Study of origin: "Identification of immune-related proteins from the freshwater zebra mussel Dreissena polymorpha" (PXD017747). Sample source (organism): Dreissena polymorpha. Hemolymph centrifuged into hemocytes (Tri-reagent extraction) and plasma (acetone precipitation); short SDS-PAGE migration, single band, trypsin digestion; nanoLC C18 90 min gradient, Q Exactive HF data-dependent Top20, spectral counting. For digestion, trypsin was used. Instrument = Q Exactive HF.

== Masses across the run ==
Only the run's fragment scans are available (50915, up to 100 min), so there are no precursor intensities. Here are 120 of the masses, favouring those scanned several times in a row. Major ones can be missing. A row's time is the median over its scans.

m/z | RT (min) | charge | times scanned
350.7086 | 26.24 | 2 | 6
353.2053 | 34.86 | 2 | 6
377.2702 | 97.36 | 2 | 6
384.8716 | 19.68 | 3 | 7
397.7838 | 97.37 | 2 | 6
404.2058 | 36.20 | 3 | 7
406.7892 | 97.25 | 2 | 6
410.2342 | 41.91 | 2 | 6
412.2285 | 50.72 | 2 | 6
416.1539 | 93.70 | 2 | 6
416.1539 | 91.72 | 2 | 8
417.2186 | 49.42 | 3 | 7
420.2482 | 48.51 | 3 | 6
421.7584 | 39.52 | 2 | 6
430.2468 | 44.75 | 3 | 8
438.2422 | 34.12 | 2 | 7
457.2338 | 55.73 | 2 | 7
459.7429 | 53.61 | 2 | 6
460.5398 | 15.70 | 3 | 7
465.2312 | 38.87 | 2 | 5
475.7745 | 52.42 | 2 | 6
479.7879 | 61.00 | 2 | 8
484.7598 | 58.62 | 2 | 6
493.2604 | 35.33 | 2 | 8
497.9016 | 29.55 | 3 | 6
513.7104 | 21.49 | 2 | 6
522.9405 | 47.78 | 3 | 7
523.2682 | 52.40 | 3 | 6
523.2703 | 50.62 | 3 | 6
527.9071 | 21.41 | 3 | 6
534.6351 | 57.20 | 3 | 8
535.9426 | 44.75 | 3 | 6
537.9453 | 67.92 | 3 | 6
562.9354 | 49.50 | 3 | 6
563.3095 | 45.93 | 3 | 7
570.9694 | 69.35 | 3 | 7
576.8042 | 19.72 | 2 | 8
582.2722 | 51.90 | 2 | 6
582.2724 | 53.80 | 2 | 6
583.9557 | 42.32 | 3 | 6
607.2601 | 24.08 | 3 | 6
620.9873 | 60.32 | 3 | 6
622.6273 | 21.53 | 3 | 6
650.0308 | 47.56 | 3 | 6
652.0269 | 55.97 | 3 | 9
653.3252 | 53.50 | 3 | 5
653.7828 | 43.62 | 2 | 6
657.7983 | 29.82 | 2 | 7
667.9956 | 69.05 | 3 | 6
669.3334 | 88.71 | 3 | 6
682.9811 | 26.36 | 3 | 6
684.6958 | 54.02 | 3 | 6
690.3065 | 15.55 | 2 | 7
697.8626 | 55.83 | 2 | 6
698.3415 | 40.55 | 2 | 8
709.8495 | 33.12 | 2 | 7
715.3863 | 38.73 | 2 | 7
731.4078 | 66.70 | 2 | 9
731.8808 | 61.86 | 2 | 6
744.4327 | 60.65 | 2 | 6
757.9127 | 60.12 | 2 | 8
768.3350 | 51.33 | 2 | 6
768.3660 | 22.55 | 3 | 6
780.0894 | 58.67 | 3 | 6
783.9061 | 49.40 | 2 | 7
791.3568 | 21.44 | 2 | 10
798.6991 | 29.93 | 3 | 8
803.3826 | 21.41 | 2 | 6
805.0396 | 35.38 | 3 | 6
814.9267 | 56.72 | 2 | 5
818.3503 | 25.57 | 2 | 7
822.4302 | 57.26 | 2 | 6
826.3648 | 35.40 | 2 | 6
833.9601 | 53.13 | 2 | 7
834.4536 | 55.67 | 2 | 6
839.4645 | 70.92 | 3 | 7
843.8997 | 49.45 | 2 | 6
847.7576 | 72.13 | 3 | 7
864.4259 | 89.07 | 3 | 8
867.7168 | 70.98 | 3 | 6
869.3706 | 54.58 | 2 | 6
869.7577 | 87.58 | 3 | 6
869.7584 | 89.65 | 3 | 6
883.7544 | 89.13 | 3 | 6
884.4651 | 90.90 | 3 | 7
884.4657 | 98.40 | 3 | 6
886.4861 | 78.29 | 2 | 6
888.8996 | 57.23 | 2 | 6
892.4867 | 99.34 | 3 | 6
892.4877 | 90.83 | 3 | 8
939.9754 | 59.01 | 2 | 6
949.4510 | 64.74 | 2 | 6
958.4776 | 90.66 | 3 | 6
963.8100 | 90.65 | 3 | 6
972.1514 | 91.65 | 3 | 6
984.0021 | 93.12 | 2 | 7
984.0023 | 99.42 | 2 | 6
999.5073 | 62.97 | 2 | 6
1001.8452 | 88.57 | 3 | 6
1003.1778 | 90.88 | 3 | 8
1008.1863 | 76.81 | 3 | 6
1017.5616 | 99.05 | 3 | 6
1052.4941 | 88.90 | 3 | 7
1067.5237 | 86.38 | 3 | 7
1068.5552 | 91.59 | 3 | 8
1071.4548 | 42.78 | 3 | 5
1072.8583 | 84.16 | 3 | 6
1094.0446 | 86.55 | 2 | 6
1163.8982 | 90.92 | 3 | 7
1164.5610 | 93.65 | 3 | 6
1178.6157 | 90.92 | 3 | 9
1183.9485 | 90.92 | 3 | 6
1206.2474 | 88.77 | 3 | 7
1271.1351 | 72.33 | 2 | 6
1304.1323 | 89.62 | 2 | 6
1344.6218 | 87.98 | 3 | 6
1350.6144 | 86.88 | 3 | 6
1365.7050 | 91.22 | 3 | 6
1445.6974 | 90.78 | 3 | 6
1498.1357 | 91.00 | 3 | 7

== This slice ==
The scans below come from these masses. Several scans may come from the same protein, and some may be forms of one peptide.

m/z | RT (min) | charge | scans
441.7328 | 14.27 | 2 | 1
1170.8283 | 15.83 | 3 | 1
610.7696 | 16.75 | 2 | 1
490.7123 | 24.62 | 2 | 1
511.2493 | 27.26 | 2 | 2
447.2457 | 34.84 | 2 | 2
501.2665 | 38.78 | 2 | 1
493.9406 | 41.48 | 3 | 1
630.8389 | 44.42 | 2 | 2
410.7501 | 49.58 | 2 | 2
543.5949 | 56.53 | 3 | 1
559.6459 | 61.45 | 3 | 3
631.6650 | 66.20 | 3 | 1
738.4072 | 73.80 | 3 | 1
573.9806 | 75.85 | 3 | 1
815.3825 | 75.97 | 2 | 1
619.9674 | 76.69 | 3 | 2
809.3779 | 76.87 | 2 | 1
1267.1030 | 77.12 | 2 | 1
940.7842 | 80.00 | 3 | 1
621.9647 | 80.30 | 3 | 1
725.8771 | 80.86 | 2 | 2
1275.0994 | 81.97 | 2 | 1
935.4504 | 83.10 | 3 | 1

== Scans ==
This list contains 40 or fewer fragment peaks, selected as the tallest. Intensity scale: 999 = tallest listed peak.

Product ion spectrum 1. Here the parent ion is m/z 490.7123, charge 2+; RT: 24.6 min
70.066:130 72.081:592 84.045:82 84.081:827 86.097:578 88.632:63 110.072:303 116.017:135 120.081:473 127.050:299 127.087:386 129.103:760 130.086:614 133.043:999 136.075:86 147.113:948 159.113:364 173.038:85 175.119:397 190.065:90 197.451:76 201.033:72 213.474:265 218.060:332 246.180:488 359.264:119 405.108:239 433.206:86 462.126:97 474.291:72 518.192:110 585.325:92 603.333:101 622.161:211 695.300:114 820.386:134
Annotation: 147.113 [y1] | 246.180 [y2] | 359.264 [y3] | 474.291 [y4] | 603.333 [y5] | 820.386 [y7] | 218.060 [b2] | 622.161 [b5] | 129.103 [y1-18] | 130.086 [y1-17] | 585.325 [y5-18] | 133.043 [a1] | 190.065 [a2] | 405.108 [internal C[Carbamidomethyl]ED] | 462.126 [internal GC[Carbamidomethyl]ED] | 518.192 [internal C[Carbamidomethyl]EDI] | 72.081 [immonium V] | 84.045 [immonium E-18] | 84.081 [immonium K-17] | 86.097 [immonium L/I]
Suggested sequence: C[Carbamidomethyl]GC[Carbamidomethyl]EDIVK - very strong, 99%

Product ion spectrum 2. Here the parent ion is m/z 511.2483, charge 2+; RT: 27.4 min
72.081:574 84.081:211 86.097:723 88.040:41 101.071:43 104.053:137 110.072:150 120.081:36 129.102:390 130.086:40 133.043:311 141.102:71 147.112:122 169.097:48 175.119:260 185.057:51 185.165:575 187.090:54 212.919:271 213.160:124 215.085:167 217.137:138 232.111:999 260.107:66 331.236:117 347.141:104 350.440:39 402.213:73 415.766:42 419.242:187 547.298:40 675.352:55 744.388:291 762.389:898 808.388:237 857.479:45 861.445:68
Annotation: 175.119 [y1] | 419.242 [y3] | 547.298 [y4] | 675.352 [y5] | 762.389 [y6] | 861.445 [y7] | 260.107 [b2] | 347.141 [b3] | 402.213 [y3-17] | 744.388 [y6-18] | 133.043 [a1] | 232.111 [a2] | 72.081 [immonium V] | 101.071 [immonium Q] | 120.081 [immonium F]
Suggested sequence: C[Carbamidomethyl]VSQQPFR - very strong, 99%

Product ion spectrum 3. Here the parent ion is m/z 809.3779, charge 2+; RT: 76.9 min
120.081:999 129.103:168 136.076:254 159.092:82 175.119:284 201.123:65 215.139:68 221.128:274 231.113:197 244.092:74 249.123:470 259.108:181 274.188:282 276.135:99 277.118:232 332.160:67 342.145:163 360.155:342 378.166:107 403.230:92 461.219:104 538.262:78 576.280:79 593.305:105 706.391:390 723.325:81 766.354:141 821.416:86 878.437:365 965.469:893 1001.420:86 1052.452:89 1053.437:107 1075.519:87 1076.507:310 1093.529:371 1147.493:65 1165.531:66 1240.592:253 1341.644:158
Annotation: 175.119 [y1] | 274.188 [y2] | 403.230 [y3] | 593.305 [y4] | 706.391 [y5] | 821.416 [y6] | 878.437 [y7] | 965.469 [y8] | 1093.529 [y9] | 1240.592 [y10] | 1341.644 [y11] | 277.118 [b2] | 378.166 [b3] | 576.280 [y4-17] | 1075.519 [y9-18] | 1076.507 [y9-17] | 538.262 [y9-18(2+)] | 259.108 [b2-18] | 360.155 [b3-18] | 249.123 [a2] | 276.135 [internal FQ] | 120.081 [immonium F] | 159.092 [immonium W]
Suggested sequence: EFTFQSGDLW[Trp->Kynurenin]EVR - strong, 90%

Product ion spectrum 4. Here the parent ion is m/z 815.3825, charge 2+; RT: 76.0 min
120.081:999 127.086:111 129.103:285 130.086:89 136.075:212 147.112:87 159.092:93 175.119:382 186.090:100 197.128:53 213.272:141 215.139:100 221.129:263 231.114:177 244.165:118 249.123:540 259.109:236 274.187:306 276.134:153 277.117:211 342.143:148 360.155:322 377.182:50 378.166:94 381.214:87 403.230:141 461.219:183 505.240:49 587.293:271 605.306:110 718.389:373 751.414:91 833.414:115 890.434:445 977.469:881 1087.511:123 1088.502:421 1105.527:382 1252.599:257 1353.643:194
Compared with scan 3, the neutral mass is about 12.01 Da heavier. The peaks in common include scan 3's b2, b3, y1, y2 and y3. Moved by the same mass: that scan's y4 to 605.306, y5 to 718.389, y6 to 833.414, y7 to 890.434, y8 to 977.469.
Annotation: 175.119 [y1] | 274.187 [y2] | 403.230 [y3] | 605.306 [y4] | 718.389 [y5] | 833.414 [y6] | 890.434 [y7] | 977.469 [y8] | 1105.527 [y9] | 1252.599 [y10] | 1353.643 [y11] | 277.117 [b2] | 378.166 [b3] | 587.293 [y4-18] | 1087.511 [y9-18] | 1088.502 [y9-17] | 259.109 [b2-18] | 360.155 [b3-18] | 249.123 [a2] | 276.134 [internal FQ] | 377.182 [internal TFQ] | 120.081 [immonium F] | 159.092 [immonium W]
Suggested sequence: EFTFQSGDLW[Oxidation]EVR - strong, 90%

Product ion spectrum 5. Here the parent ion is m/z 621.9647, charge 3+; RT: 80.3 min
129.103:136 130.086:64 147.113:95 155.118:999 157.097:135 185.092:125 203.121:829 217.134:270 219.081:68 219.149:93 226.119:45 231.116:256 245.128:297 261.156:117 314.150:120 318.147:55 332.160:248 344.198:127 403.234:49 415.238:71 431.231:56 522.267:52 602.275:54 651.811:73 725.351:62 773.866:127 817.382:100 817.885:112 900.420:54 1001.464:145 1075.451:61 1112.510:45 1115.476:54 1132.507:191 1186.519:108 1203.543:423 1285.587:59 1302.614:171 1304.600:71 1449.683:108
Annotation: 147.113 [y1] | 261.156 [y2] | 522.267 [y4] | 900.420 [y7] | 1001.464 [y8] | 1132.507 [y9] | 1203.543 [y10] | 602.275 [y10(2+)] | 1302.614 [y11] | 651.811 [y11(2+)] | 1449.683 [y12] | 725.351 [y12(2+)] | 773.866 [y13(2+)] | 817.382 [y14(2+)] | 231.116 [b2] | 318.147 [b3] | 129.103 [y1-18] | 130.086 [y1-17] | 1115.476 [y9-17] | 1186.519 [y10-17] | 1285.587 [y11-17] | 203.121 [a2] | 157.097 [internal SP-28] | 185.092 [internal SP] | 217.134 [internal PF-28] | 219.081 [internal MS] | 245.128 [internal PF] | 314.150 [internal SPF-18] | 332.160 [internal SPF] | 344.198 [internal PFV] | 431.231 [internal SPFV] | 817.885 [y14(2+)+i]
Suggested sequence: VMSPFVAMTNIENFNK plus a sodium ion in place of a proton (+21.982 Da), site not determined - strong, 90%

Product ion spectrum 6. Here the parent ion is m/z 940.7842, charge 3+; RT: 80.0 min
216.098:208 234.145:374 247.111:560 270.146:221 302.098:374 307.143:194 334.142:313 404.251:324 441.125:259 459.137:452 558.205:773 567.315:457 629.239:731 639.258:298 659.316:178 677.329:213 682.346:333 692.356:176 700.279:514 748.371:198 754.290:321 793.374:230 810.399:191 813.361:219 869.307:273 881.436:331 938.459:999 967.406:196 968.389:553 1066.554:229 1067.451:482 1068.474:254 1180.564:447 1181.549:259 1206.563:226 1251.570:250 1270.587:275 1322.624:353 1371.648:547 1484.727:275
Annotation: 234.145 [y2] | 404.251 [y4] | 567.315 [y5] | 682.346 [y6] | 810.399 [y7] | 881.436 [y8] | 938.459 [y9] | 1484.727 [y13] | 247.111 [b2] | 334.142 [b3] | 677.329 [b6] | 748.371 [b7] | 793.374 [y7-17] | 270.146 [b3-64] | 659.316 [b6-18]
Suggested sequence: VM[Oxidation]SPFVAMTNIENFNK[Carbamyl]GAQDYGLSK - moderate, 80%

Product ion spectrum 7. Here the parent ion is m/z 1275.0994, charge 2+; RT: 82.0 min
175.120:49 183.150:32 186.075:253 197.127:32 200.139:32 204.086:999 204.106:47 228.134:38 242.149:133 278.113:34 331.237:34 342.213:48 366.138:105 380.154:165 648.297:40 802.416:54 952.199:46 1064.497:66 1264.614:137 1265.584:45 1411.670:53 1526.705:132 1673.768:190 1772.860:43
Annotation: 331.237 [y3] | 1064.497 [y9] | 1264.614 [y11] | 1411.670 [y12] | 1526.705 [y13] | 1673.768 [y14] | 1772.860 [y15] | 242.149 [b2] | 648.297 [b5] | 1265.584 [parent-18(2+)]
Suggested sequence: IQENYQVFDFSLSEEEMQALK via the M+1 peak - strong, 90%

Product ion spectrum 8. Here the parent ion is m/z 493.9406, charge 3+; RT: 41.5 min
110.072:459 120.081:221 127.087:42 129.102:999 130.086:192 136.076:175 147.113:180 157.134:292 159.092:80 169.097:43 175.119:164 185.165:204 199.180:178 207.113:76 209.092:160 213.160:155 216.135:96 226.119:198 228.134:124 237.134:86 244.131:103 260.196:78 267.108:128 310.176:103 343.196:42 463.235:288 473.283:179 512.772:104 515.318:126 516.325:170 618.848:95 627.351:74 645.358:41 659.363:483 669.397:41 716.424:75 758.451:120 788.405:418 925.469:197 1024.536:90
Annotation: 175.119 [y1] | 473.283 [y4] | 659.363 [y5] | 788.405 [y6] | 925.469 [y7] | 463.235 [y7(2+)] | 1024.536 [y8] | 512.772 [y8(2+)] | 618.848 [y10(2+)] | 244.131 [b2] | 343.196 [b3] | 226.119 [b2-18] | 216.135 [a2] | 185.165 [internal VI-28] | 213.160 [internal VI] | 237.134 [internal VH] | 267.108 [internal HE] | 110.072 [immonium H] | 159.092 [immonium W]
Suggested sequence: DKVIVHEWGQLR - very strong, 98%

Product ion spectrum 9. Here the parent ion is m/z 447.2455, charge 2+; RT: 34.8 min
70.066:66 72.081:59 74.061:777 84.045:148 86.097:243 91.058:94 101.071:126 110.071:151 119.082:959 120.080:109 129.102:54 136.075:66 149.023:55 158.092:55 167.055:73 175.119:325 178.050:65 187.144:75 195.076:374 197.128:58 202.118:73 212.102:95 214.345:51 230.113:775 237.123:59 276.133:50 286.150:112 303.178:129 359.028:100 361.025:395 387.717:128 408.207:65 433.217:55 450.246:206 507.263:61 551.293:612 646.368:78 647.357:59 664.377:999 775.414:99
Annotation: 175.119 [y1] | 303.178 [y2] | 450.246 [y3] | 551.293 [y4] | 664.377 [y5] | 230.113 [b2] | 158.092 [y1-17] | 286.150 [y2-17] | 433.217 [y3-17] | 646.368 [y5-18] | 775.414 [y6-17] | 387.717 [y6-18(2+)] | 212.102 [b2-18] | 74.061 [a1] | 202.118 [a2] | 276.133 [internal FQ] | 84.045 [immonium Q-17] | 86.097 [immonium L/I] | 101.071 [immonium Q] | 120.080 [immonium F]
Suggested sequence: TQLTFQR - very strong, 98%

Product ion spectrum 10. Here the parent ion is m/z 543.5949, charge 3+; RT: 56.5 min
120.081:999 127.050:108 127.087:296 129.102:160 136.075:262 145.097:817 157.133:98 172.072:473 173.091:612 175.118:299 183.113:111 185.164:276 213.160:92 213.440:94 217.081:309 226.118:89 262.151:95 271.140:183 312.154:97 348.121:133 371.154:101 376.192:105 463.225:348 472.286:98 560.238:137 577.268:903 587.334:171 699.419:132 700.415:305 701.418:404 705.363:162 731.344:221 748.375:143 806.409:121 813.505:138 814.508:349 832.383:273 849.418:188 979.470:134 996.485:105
Annotation: 175.118 [y1] | 262.151 [y2] | 376.192 [y3] | 463.225 [y4] | 577.268 [y5] | 748.375 [y6] | 849.418 [y7] | 996.485 [y8] | 173.091 [b2] | 560.238 [y5-17] | 731.344 [y6-17] | 832.383 [y7-17] | 979.470 [y8-17] | 145.097 [a2] | 217.081 [internal SE] | 348.121 [internal SEM] | 120.081 [immonium F]
Suggested sequence: TAISEMFTK[Carbamyl]NSNSR - strong, 90%

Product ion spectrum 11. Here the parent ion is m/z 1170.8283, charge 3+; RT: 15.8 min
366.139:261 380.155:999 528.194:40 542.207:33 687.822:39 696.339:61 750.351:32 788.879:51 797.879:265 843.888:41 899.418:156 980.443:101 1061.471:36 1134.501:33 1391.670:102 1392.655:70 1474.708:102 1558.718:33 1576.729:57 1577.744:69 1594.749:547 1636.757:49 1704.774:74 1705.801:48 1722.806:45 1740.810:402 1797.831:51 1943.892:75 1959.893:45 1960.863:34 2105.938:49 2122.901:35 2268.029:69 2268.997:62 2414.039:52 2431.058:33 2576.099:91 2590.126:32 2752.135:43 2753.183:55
Annotation: nothing assigned
Suggested sequence: unassigned

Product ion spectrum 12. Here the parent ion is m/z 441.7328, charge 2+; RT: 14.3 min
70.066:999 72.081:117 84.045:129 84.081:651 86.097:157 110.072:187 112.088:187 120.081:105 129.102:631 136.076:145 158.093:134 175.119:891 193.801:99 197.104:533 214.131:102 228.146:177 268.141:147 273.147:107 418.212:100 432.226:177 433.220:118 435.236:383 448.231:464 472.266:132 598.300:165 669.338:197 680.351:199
Annotation: 175.119 [y1] | 435.236 [y3] | 598.300 [y4] | 669.338 [y5] | 214.131 [b2] | 448.231 [b4] | 273.147 [b5(2+)] | 158.093 [y1-17] | 418.212 [y3-17] | 197.104 [b2-17] | 268.141 [b3-17] | 433.220 [parent-17(2+)] | 228.146 [internal RA] | 70.066 [immonium P] | 112.088 [immonium R-17] | 136.076 [immonium Y]
Suggested sequence: GRAYPYR - very strong, 99%

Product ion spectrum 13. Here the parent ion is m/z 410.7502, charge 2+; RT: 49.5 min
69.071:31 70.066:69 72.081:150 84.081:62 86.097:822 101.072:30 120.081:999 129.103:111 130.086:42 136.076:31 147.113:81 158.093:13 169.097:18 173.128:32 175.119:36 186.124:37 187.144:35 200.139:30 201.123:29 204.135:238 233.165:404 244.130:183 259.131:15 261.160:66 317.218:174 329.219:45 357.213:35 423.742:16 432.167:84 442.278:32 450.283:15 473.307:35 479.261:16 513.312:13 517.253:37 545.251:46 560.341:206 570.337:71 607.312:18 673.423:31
Annotation: 147.113 [y1] | 204.135 [y2] | 317.218 [y3] | 473.307 [y5] | 560.341 [y6] | 673.423 [y7] | 261.160 [b2] | 129.103 [y1-18] | 130.086 [y1-17] | 186.124 [y2-18] | 233.165 [a2] | 173.128 [internal LS-28] | 201.123 [internal LS] | 244.130 [internal SGV] | 357.213 [internal LSGV] | 72.081 [immonium V] | 84.081 [immonium K-17] | 86.097 [immonium L/I] | 120.081 [immonium F]
Suggested sequence: FLSGVIGK - very strong, 99%

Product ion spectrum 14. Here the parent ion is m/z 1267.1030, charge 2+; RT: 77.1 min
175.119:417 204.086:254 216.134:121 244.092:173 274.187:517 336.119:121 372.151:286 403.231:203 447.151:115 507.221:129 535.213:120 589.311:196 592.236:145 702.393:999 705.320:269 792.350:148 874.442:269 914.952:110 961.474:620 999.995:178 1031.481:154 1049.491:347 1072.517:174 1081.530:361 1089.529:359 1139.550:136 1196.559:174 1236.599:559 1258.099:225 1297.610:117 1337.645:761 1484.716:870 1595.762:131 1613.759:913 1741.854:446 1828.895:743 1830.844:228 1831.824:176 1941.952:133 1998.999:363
Relative to scan 4, this peptide measures about 903.44 Da heavier. Shared peaks include scan 4's y1, y2 and y3.
Annotation: 175.119 [y1] | 274.187 [y2] | 403.231 [y3] | 589.311 [y4] | 702.393 [y5] | 874.442 [y7] | 961.474 [y8] | 1089.529 [y9] | 1236.599 [y10] | 1337.645 [y11] | 1484.716 [y12] | 1613.759 [y13] | 1741.854 [y14] | 1828.895 [y15] | 914.952 [y15(2+)] | 1941.952 [y16] | 1998.999 [y17] | 999.995 [y17(2+)] | 1081.530 [y18(2+)] | 372.151 [b4] | 535.213 [b5] | 592.236 [b6] | 705.320 [b7] | 792.350 [b8] | 1049.491 [b10] | 1196.559 [b11] | 1297.610 [b12] | 1831.824 [b17] | 1072.517 [y9-17] | 1595.762 [y13-18] | 1031.481 [b10-18] | 507.221 [a5] | 1258.099 [parent-18(2+)] | 216.134 [internal SK] | 244.092 [internal QD] | 336.119 [internal DYG]
Suggested sequence: GAQDYGLSKEFTFQSGDLWEVR - very strong, 99%

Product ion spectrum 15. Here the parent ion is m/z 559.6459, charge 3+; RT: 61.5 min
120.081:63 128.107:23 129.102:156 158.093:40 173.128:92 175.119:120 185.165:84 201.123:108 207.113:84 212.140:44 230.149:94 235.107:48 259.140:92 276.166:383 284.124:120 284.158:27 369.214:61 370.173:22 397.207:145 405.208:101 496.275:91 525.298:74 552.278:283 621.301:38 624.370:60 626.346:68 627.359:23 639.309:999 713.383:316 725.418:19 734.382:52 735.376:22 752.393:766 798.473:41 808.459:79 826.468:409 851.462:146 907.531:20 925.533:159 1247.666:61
Annotation: 175.119 [y1] | 276.166 [y2] | 405.208 [y3] | 552.278 [y4] | 639.309 [y5] | 752.393 [y6] | 851.462 [y7] | 1247.666 [y11] | 201.123 [b2] | 713.383 [b7] | 826.468 [b8] | 925.533 [b9] | 158.093 [y1-17] | 259.140 [y2-17] | 621.301 [y5-18] | 734.382 [y6-18] | 284.158 [b3-18] | 808.459 [b8-18] | 907.531 [b9-18] | 173.128 [a2] | 798.473 [a8] | 207.113 [internal SF-28] | 212.140 [internal TK-18] | 230.149 [internal TK] | 235.107 [internal SF] | 284.124 [internal PAD] | 397.207 [internal PADI] | 496.275 [internal PADIV] | 120.081 [immonium F]
Suggested sequence: VTTKPADIVISFETR - very strong, 99%

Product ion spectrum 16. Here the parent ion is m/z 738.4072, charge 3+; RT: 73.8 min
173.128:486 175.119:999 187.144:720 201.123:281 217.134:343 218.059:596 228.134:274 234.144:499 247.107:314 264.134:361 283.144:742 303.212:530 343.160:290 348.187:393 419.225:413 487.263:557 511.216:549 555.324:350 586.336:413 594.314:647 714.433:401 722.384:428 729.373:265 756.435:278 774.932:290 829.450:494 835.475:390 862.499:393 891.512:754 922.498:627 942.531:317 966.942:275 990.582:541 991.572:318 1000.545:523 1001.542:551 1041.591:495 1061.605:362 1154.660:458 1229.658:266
Annotation: 234.144 [y2] | 348.187 [y3] | 419.225 [y4] | 722.384 [y7] | 835.475 [y8] | 922.498 [y9] | 1229.658 [y12] | 756.435 [b7] | 1041.591 [b10] | 1154.660 [b11] | 774.932 [b15(2+)]
Suggested sequence: KGPFLNVLN[Deamidated]GIHSLGFVANSK - strong, 95%

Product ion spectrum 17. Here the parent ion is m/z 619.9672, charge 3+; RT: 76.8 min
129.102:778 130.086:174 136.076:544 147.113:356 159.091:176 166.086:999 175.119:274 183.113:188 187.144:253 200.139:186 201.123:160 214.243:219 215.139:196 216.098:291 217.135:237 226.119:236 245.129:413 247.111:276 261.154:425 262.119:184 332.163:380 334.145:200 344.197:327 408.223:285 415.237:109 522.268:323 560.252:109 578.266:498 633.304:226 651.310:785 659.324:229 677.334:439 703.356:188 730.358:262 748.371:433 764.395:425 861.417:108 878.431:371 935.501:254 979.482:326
Compared with scan 5, this peptide measures about 5.99 Da lighter. Shared peaks include scan 5's y1, y2 and y4.
Annotation: 147.113 [y1] | 261.154 [y2] | 408.223 [y3] | 522.268 [y4] | 651.310 [y5] | 764.395 [y6] | 878.431 [y7] | 979.482 [y8] | 247.111 [b2] | 334.145 [b3] | 578.266 [b5] | 677.334 [b6] | 748.371 [b7] | 129.102 [y1-18] | 130.086 [y1-17] | 633.304 [y5-18] | 183.113 [b2-64] | 560.252 [b5-18] | 659.324 [b6-18] | 730.358 [b7-18] | 216.098 [internal TN] | 217.135 [internal PF-28] | 245.129 [internal PF] | 262.119 [internal NF] | 332.163 [internal SPF] | 344.197 [internal PFV] | 415.237 [internal PFVA]
Suggested sequence: VM[Oxidation]SPFVAMTNIENFNK - very strong, 99%

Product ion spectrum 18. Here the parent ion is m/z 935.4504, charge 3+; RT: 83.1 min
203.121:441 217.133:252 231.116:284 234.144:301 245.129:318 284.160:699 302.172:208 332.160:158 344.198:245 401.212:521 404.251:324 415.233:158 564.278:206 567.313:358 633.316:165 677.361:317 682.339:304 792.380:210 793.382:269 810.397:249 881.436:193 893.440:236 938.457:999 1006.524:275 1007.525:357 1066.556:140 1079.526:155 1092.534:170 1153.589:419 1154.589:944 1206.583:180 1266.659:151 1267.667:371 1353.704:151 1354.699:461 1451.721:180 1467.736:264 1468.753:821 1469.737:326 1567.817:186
Annotation: 234.144 [y2] | 404.251 [y4] | 567.313 [y5] | 284.160 [y5(2+)] | 682.339 [y6] | 810.397 [y7] | 881.436 [y8] | 938.457 [y9] | 231.116 [b2] | 792.380 [y7-18] | 1092.534 [y10-17] | 1206.583 [y11-17] | 203.121 [a2] | 332.160 [internal SPF] | 344.198 [internal PFV] | 415.233 [internal PFVA]
Suggested sequence: VMSPFVAMTNIENFNK[Carbamyl]GAQDYGLSK - very weak, 30%

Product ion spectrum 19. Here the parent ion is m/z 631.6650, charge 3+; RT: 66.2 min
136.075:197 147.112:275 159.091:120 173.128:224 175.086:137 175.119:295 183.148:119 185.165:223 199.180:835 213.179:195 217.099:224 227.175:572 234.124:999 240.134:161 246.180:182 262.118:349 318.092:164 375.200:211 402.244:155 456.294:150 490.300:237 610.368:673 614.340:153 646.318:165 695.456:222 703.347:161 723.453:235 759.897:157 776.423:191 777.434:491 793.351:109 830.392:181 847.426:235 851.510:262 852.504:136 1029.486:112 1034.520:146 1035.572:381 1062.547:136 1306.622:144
Annotation: 147.112 [y1] | 246.180 [y2] | 1306.622 [y11] | 703.347 [y12(2+)] | 759.897 [y13(2+)] | 262.118 [b2] | 375.200 [b3] | 234.124 [a2]
Suggested sequence: NFILVDEGQNKNQFVK - strong, 90%

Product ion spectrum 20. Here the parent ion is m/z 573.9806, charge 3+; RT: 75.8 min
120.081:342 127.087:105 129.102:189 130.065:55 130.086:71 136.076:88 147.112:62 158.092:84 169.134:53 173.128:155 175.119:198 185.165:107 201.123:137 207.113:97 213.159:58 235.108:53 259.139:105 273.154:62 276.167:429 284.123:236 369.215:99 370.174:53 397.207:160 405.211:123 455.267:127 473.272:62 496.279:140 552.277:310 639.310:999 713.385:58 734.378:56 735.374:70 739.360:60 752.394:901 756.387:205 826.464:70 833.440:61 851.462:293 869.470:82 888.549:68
Relative to scan 15, the neutral mass is about 43.00 Da heavier. Shared peaks include that scan's b2, y1, y2, y3, y4, y5, y6 and y7. Moved by the same mass: scan 15's b7 to 756.387, b8 to 869.470.
Annotation: 175.119 [y1] | 276.167 [y2] | 405.211 [y3] | 552.277 [y4] | 639.310 [y5] | 752.394 [y6] | 851.462 [y7] | 201.123 [b2] | 473.272 [b4] | 756.387 [b7] | 869.470 [b8] | 158.092 [y1-17] | 259.139 [y2-17] | 734.378 [y6-18] | 735.374 [y6-17] | 739.360 [b7-17] | 173.128 [a2] | 185.165 [internal IV-28] | 207.113 [internal SF-28] | 213.159 [internal IV] | 235.108 [internal SF] | 273.154 [internal TK[Carbamyl]] | 284.123 [internal PAD] | 397.207 [internal PADI] | 496.279 [internal PADIV] | 120.081 [immonium F]
Suggested sequence: VTTK[Carbamyl]PADIVISFETR - strong, 85%

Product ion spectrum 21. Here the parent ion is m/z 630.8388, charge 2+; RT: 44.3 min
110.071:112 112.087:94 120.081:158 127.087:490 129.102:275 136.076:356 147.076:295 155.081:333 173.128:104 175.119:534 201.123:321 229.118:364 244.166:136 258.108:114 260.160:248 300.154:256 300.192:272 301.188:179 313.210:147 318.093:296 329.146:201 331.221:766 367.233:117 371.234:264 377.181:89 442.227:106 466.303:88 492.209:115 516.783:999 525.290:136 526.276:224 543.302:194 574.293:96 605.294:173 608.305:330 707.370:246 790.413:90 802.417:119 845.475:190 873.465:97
Annotation: 175.119 [y1] | 331.221 [y2] | 543.302 [y4] | 516.783 [y9(2+)] | 574.293 [y10(2+)] | 229.118 [b2] | 300.154 [b3] | 442.227 [b5] | 605.294 [b6] | 313.210 [y2-18] | 525.290 [y4-18] | 526.276 [y4-17] | 802.417 [y6-17] | 873.465 [y7-17] | 201.123 [a2] | 258.108 [internal DAA] | 329.146 [internal DAAA] | 377.181 [internal AAAY] | 112.087 [immonium R-17] | 136.076 [immonium Y]
Suggested sequence: IDAAAYIPDRR - very strong, 99%

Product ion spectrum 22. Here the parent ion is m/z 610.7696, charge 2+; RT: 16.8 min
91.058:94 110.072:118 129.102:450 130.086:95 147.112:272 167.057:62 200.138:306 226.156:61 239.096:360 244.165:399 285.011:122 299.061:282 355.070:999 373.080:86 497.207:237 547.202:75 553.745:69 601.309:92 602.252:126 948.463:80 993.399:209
Annotation: nothing assigned
Suggested sequence: no reliable match

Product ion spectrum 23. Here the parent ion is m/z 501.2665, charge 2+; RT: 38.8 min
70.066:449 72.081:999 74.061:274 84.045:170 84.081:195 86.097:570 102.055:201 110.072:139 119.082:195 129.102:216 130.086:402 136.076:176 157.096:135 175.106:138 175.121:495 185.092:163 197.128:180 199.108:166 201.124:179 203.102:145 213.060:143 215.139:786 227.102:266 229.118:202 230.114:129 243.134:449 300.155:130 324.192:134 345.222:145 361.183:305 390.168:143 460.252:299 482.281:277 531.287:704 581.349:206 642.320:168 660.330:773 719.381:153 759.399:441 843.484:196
Annotation: 175.121 [y1] | 361.183 [y3] | 460.252 [y4] | 531.287 [y5] | 660.330 [y6] | 759.399 [y7] | 243.134 [b2] | 642.320 [y6-18] | 324.192 [b3-18] | 102.055 [a1] | 215.139 [a2] | 201.124 [internal VE-28] | 229.118 [internal VE] | 300.155 [internal VEA] | 72.081 [immonium V] | 84.045 [immonium E-18] | 86.097 [immonium L/I]
Suggested sequence: ELVEAVADR - very strong, 99%
Likely also present: TTTQPEYVVHGLR, charge 3, m/z 500.93; its peaks: 203.102 [b2] | 345.222 [y3] | 482.281 [y4] | 581.349 [y5] | 843.484 [y7]

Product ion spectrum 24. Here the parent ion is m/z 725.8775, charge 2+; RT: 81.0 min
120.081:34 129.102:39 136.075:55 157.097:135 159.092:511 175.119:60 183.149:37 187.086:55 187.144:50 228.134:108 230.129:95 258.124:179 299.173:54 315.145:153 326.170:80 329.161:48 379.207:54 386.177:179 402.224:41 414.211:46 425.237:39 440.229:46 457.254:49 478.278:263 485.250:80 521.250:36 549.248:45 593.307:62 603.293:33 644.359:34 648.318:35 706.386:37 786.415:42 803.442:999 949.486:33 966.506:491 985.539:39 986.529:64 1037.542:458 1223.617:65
Annotation: 175.119 [y1] | 379.207 [y3] | 478.278 [y4] | 593.307 [y5] | 706.386 [y6] | 803.442 [y7] | 402.224 [y7(2+)] | 966.506 [y8] | 1037.542 [y9] | 1223.617 [y10] | 157.097 [b2] | 228.134 [b3] | 414.211 [b4] | 485.250 [b5] | 648.318 [b6] | 786.415 [y7-17] | 949.486 [y8-17] | 129.102 [a2] | 457.254 [a5] | 230.129 [internal AW-28] | 258.124 [internal AW] | 315.145 [internal GAW] | 326.170 [internal PID] | 329.161 [internal AWA] | 425.237 [internal PIDV] | 120.081 [immonium F] | 136.075 [immonium Y] | 159.092 [immonium W]
Suggested sequence: VGAWAYPIDVFGR - very strong, 99%

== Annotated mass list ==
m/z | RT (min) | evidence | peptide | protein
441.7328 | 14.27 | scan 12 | GRAYPYR | Peptidase metallopeptidase domain-containing protein (A0A9D4CDF6)
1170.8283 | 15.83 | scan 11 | unlabelled | -
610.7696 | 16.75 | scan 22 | unlabelled | -
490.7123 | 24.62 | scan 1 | C[Carbamidomethyl]GC[Carbamidomethyl]EDIVK | Peptidase metallopeptidase domain-containing protein (A0A9D4CDF6)
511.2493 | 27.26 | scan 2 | C[Carbamidomethyl]VSQQPFR | Chitinase (A0A9D4DZV5)
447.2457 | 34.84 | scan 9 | TQLTFQR | Peptidase metallopeptidase domain-containing protein (A0A9D4CDF6)
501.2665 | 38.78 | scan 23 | ELVEAVADR | Enoyl reductase (ER) domain-containing protein (A0A9D4S1U4)
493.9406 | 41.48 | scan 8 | DKVIVHEWGQLR | Calcium-activated chloride channel N-terminal domain-containing protein (A0A9D4GGX1)
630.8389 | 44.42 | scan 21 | IDAAAYIPDRR | Peptidase metallopeptidase domain-containing protein (A0A9D4CDF6)
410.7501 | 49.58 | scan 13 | FLSGVIGK | Uncharacterized protein (A0A9D4R041)
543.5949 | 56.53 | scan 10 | TAISEMFTK[Carbamyl]NSNSR | Peptidase metallopeptidase domain-containing protein (A0A9D4CDF6)
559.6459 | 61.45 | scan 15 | VTTKPADIVISFETR | Peptidase metallopeptidase domain-containing protein (A0A9D4CDF6)
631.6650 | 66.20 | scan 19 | NFILVDEGQNKNQFVK | Calcium-activated chloride channel N-terminal domain-containing protein (A0A9D4GGX1)
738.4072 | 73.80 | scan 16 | KGPFLNVLN[Deamidated]GIHSLGFVANSK | Calponin-homology (CH) domain-containing protein (A0A9D4S1G5)
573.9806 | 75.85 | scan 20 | VTTK[Carbamyl]PADIVISFETR | Peptidase metallopeptidase domain-containing protein (A0A9D4CDF6)
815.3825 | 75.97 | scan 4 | EFTFQSGDLW[Oxidation]EVR | Calponin-homology (CH) domain-containing protein (A0A9D4S1G5)
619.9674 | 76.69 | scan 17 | VM[Oxidation]SPFVAMTNIENFNK | Calponin-homology (CH) domain-containing protein (A0A9D4S1G5)
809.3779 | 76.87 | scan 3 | EFTFQSGDLW[Trp->Kynurenin]EVR | Calponin-homology (CH) domain-containing protein (A0A9D4S1G5)
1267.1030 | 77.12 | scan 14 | GAQDYGLSKEFTFQSGDLWEVR | Calponin-homology (CH) domain-containing protein (A0A9D4S1G5)
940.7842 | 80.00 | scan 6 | VM[Oxidation]SPFVAMTNIENFNK[Carbamyl]GAQDYGLSK (uncertain) | Calponin-homology (CH) domain-containing protein (A0A9D4S1G5), if the peptide is right
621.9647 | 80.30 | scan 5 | VMSPFVAMTNIENFNK, carrying a sodium ion in place of a proton (+21.982 Da) at an undetermined site | Calponin-homology (CH) domain-containing protein (A0A9D4S1G5)
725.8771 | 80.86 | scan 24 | VGAWAYPIDVFGR | Peptidase metallopeptidase domain-containing protein (A0A9D4CDF6)
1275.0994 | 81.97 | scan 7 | IQENYQVFDFSLSEEEMQALK via the M+1 peak | NADP-dependent oxidoreductase domain-containing protein (A0A9D4S3C2)
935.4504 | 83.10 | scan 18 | VMSPFVAMTNIENFNK[Carbamyl]GAQDYGLSK (only a guess) | Calponin-homology (CH) domain-containing protein (A0A9D4S1G5), if the peptide is right

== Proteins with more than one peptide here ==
- Scans 1, 9, 10, 12, 15, 20, 21 and 24: 7 peptides of Peptidase metallopeptidase domain-containing protein (DPMN_064345, A0A9D4CDF6). These scans cover residues 94-101, 166-187, 355-368, 371-388 and 462-474 of its 533 residues.
- Scans 3, 4, 5, 14, 16 and 17: 4 peptides of Calponin-homology (CH) domain-containing protein (DPMN_010357, A0A9D4S1G5). These scans cover residues 91-149 of its 166 residues. Scans 6 and 18 may belong here too.
- Scans 8 and 19: 2 peptides of Calcium-activated chloride channel N-terminal domain-containing protein (DPMN_143813, A0A9D4GGX1). These scans cover residues 23-38 and 68-79 of its 164 residues.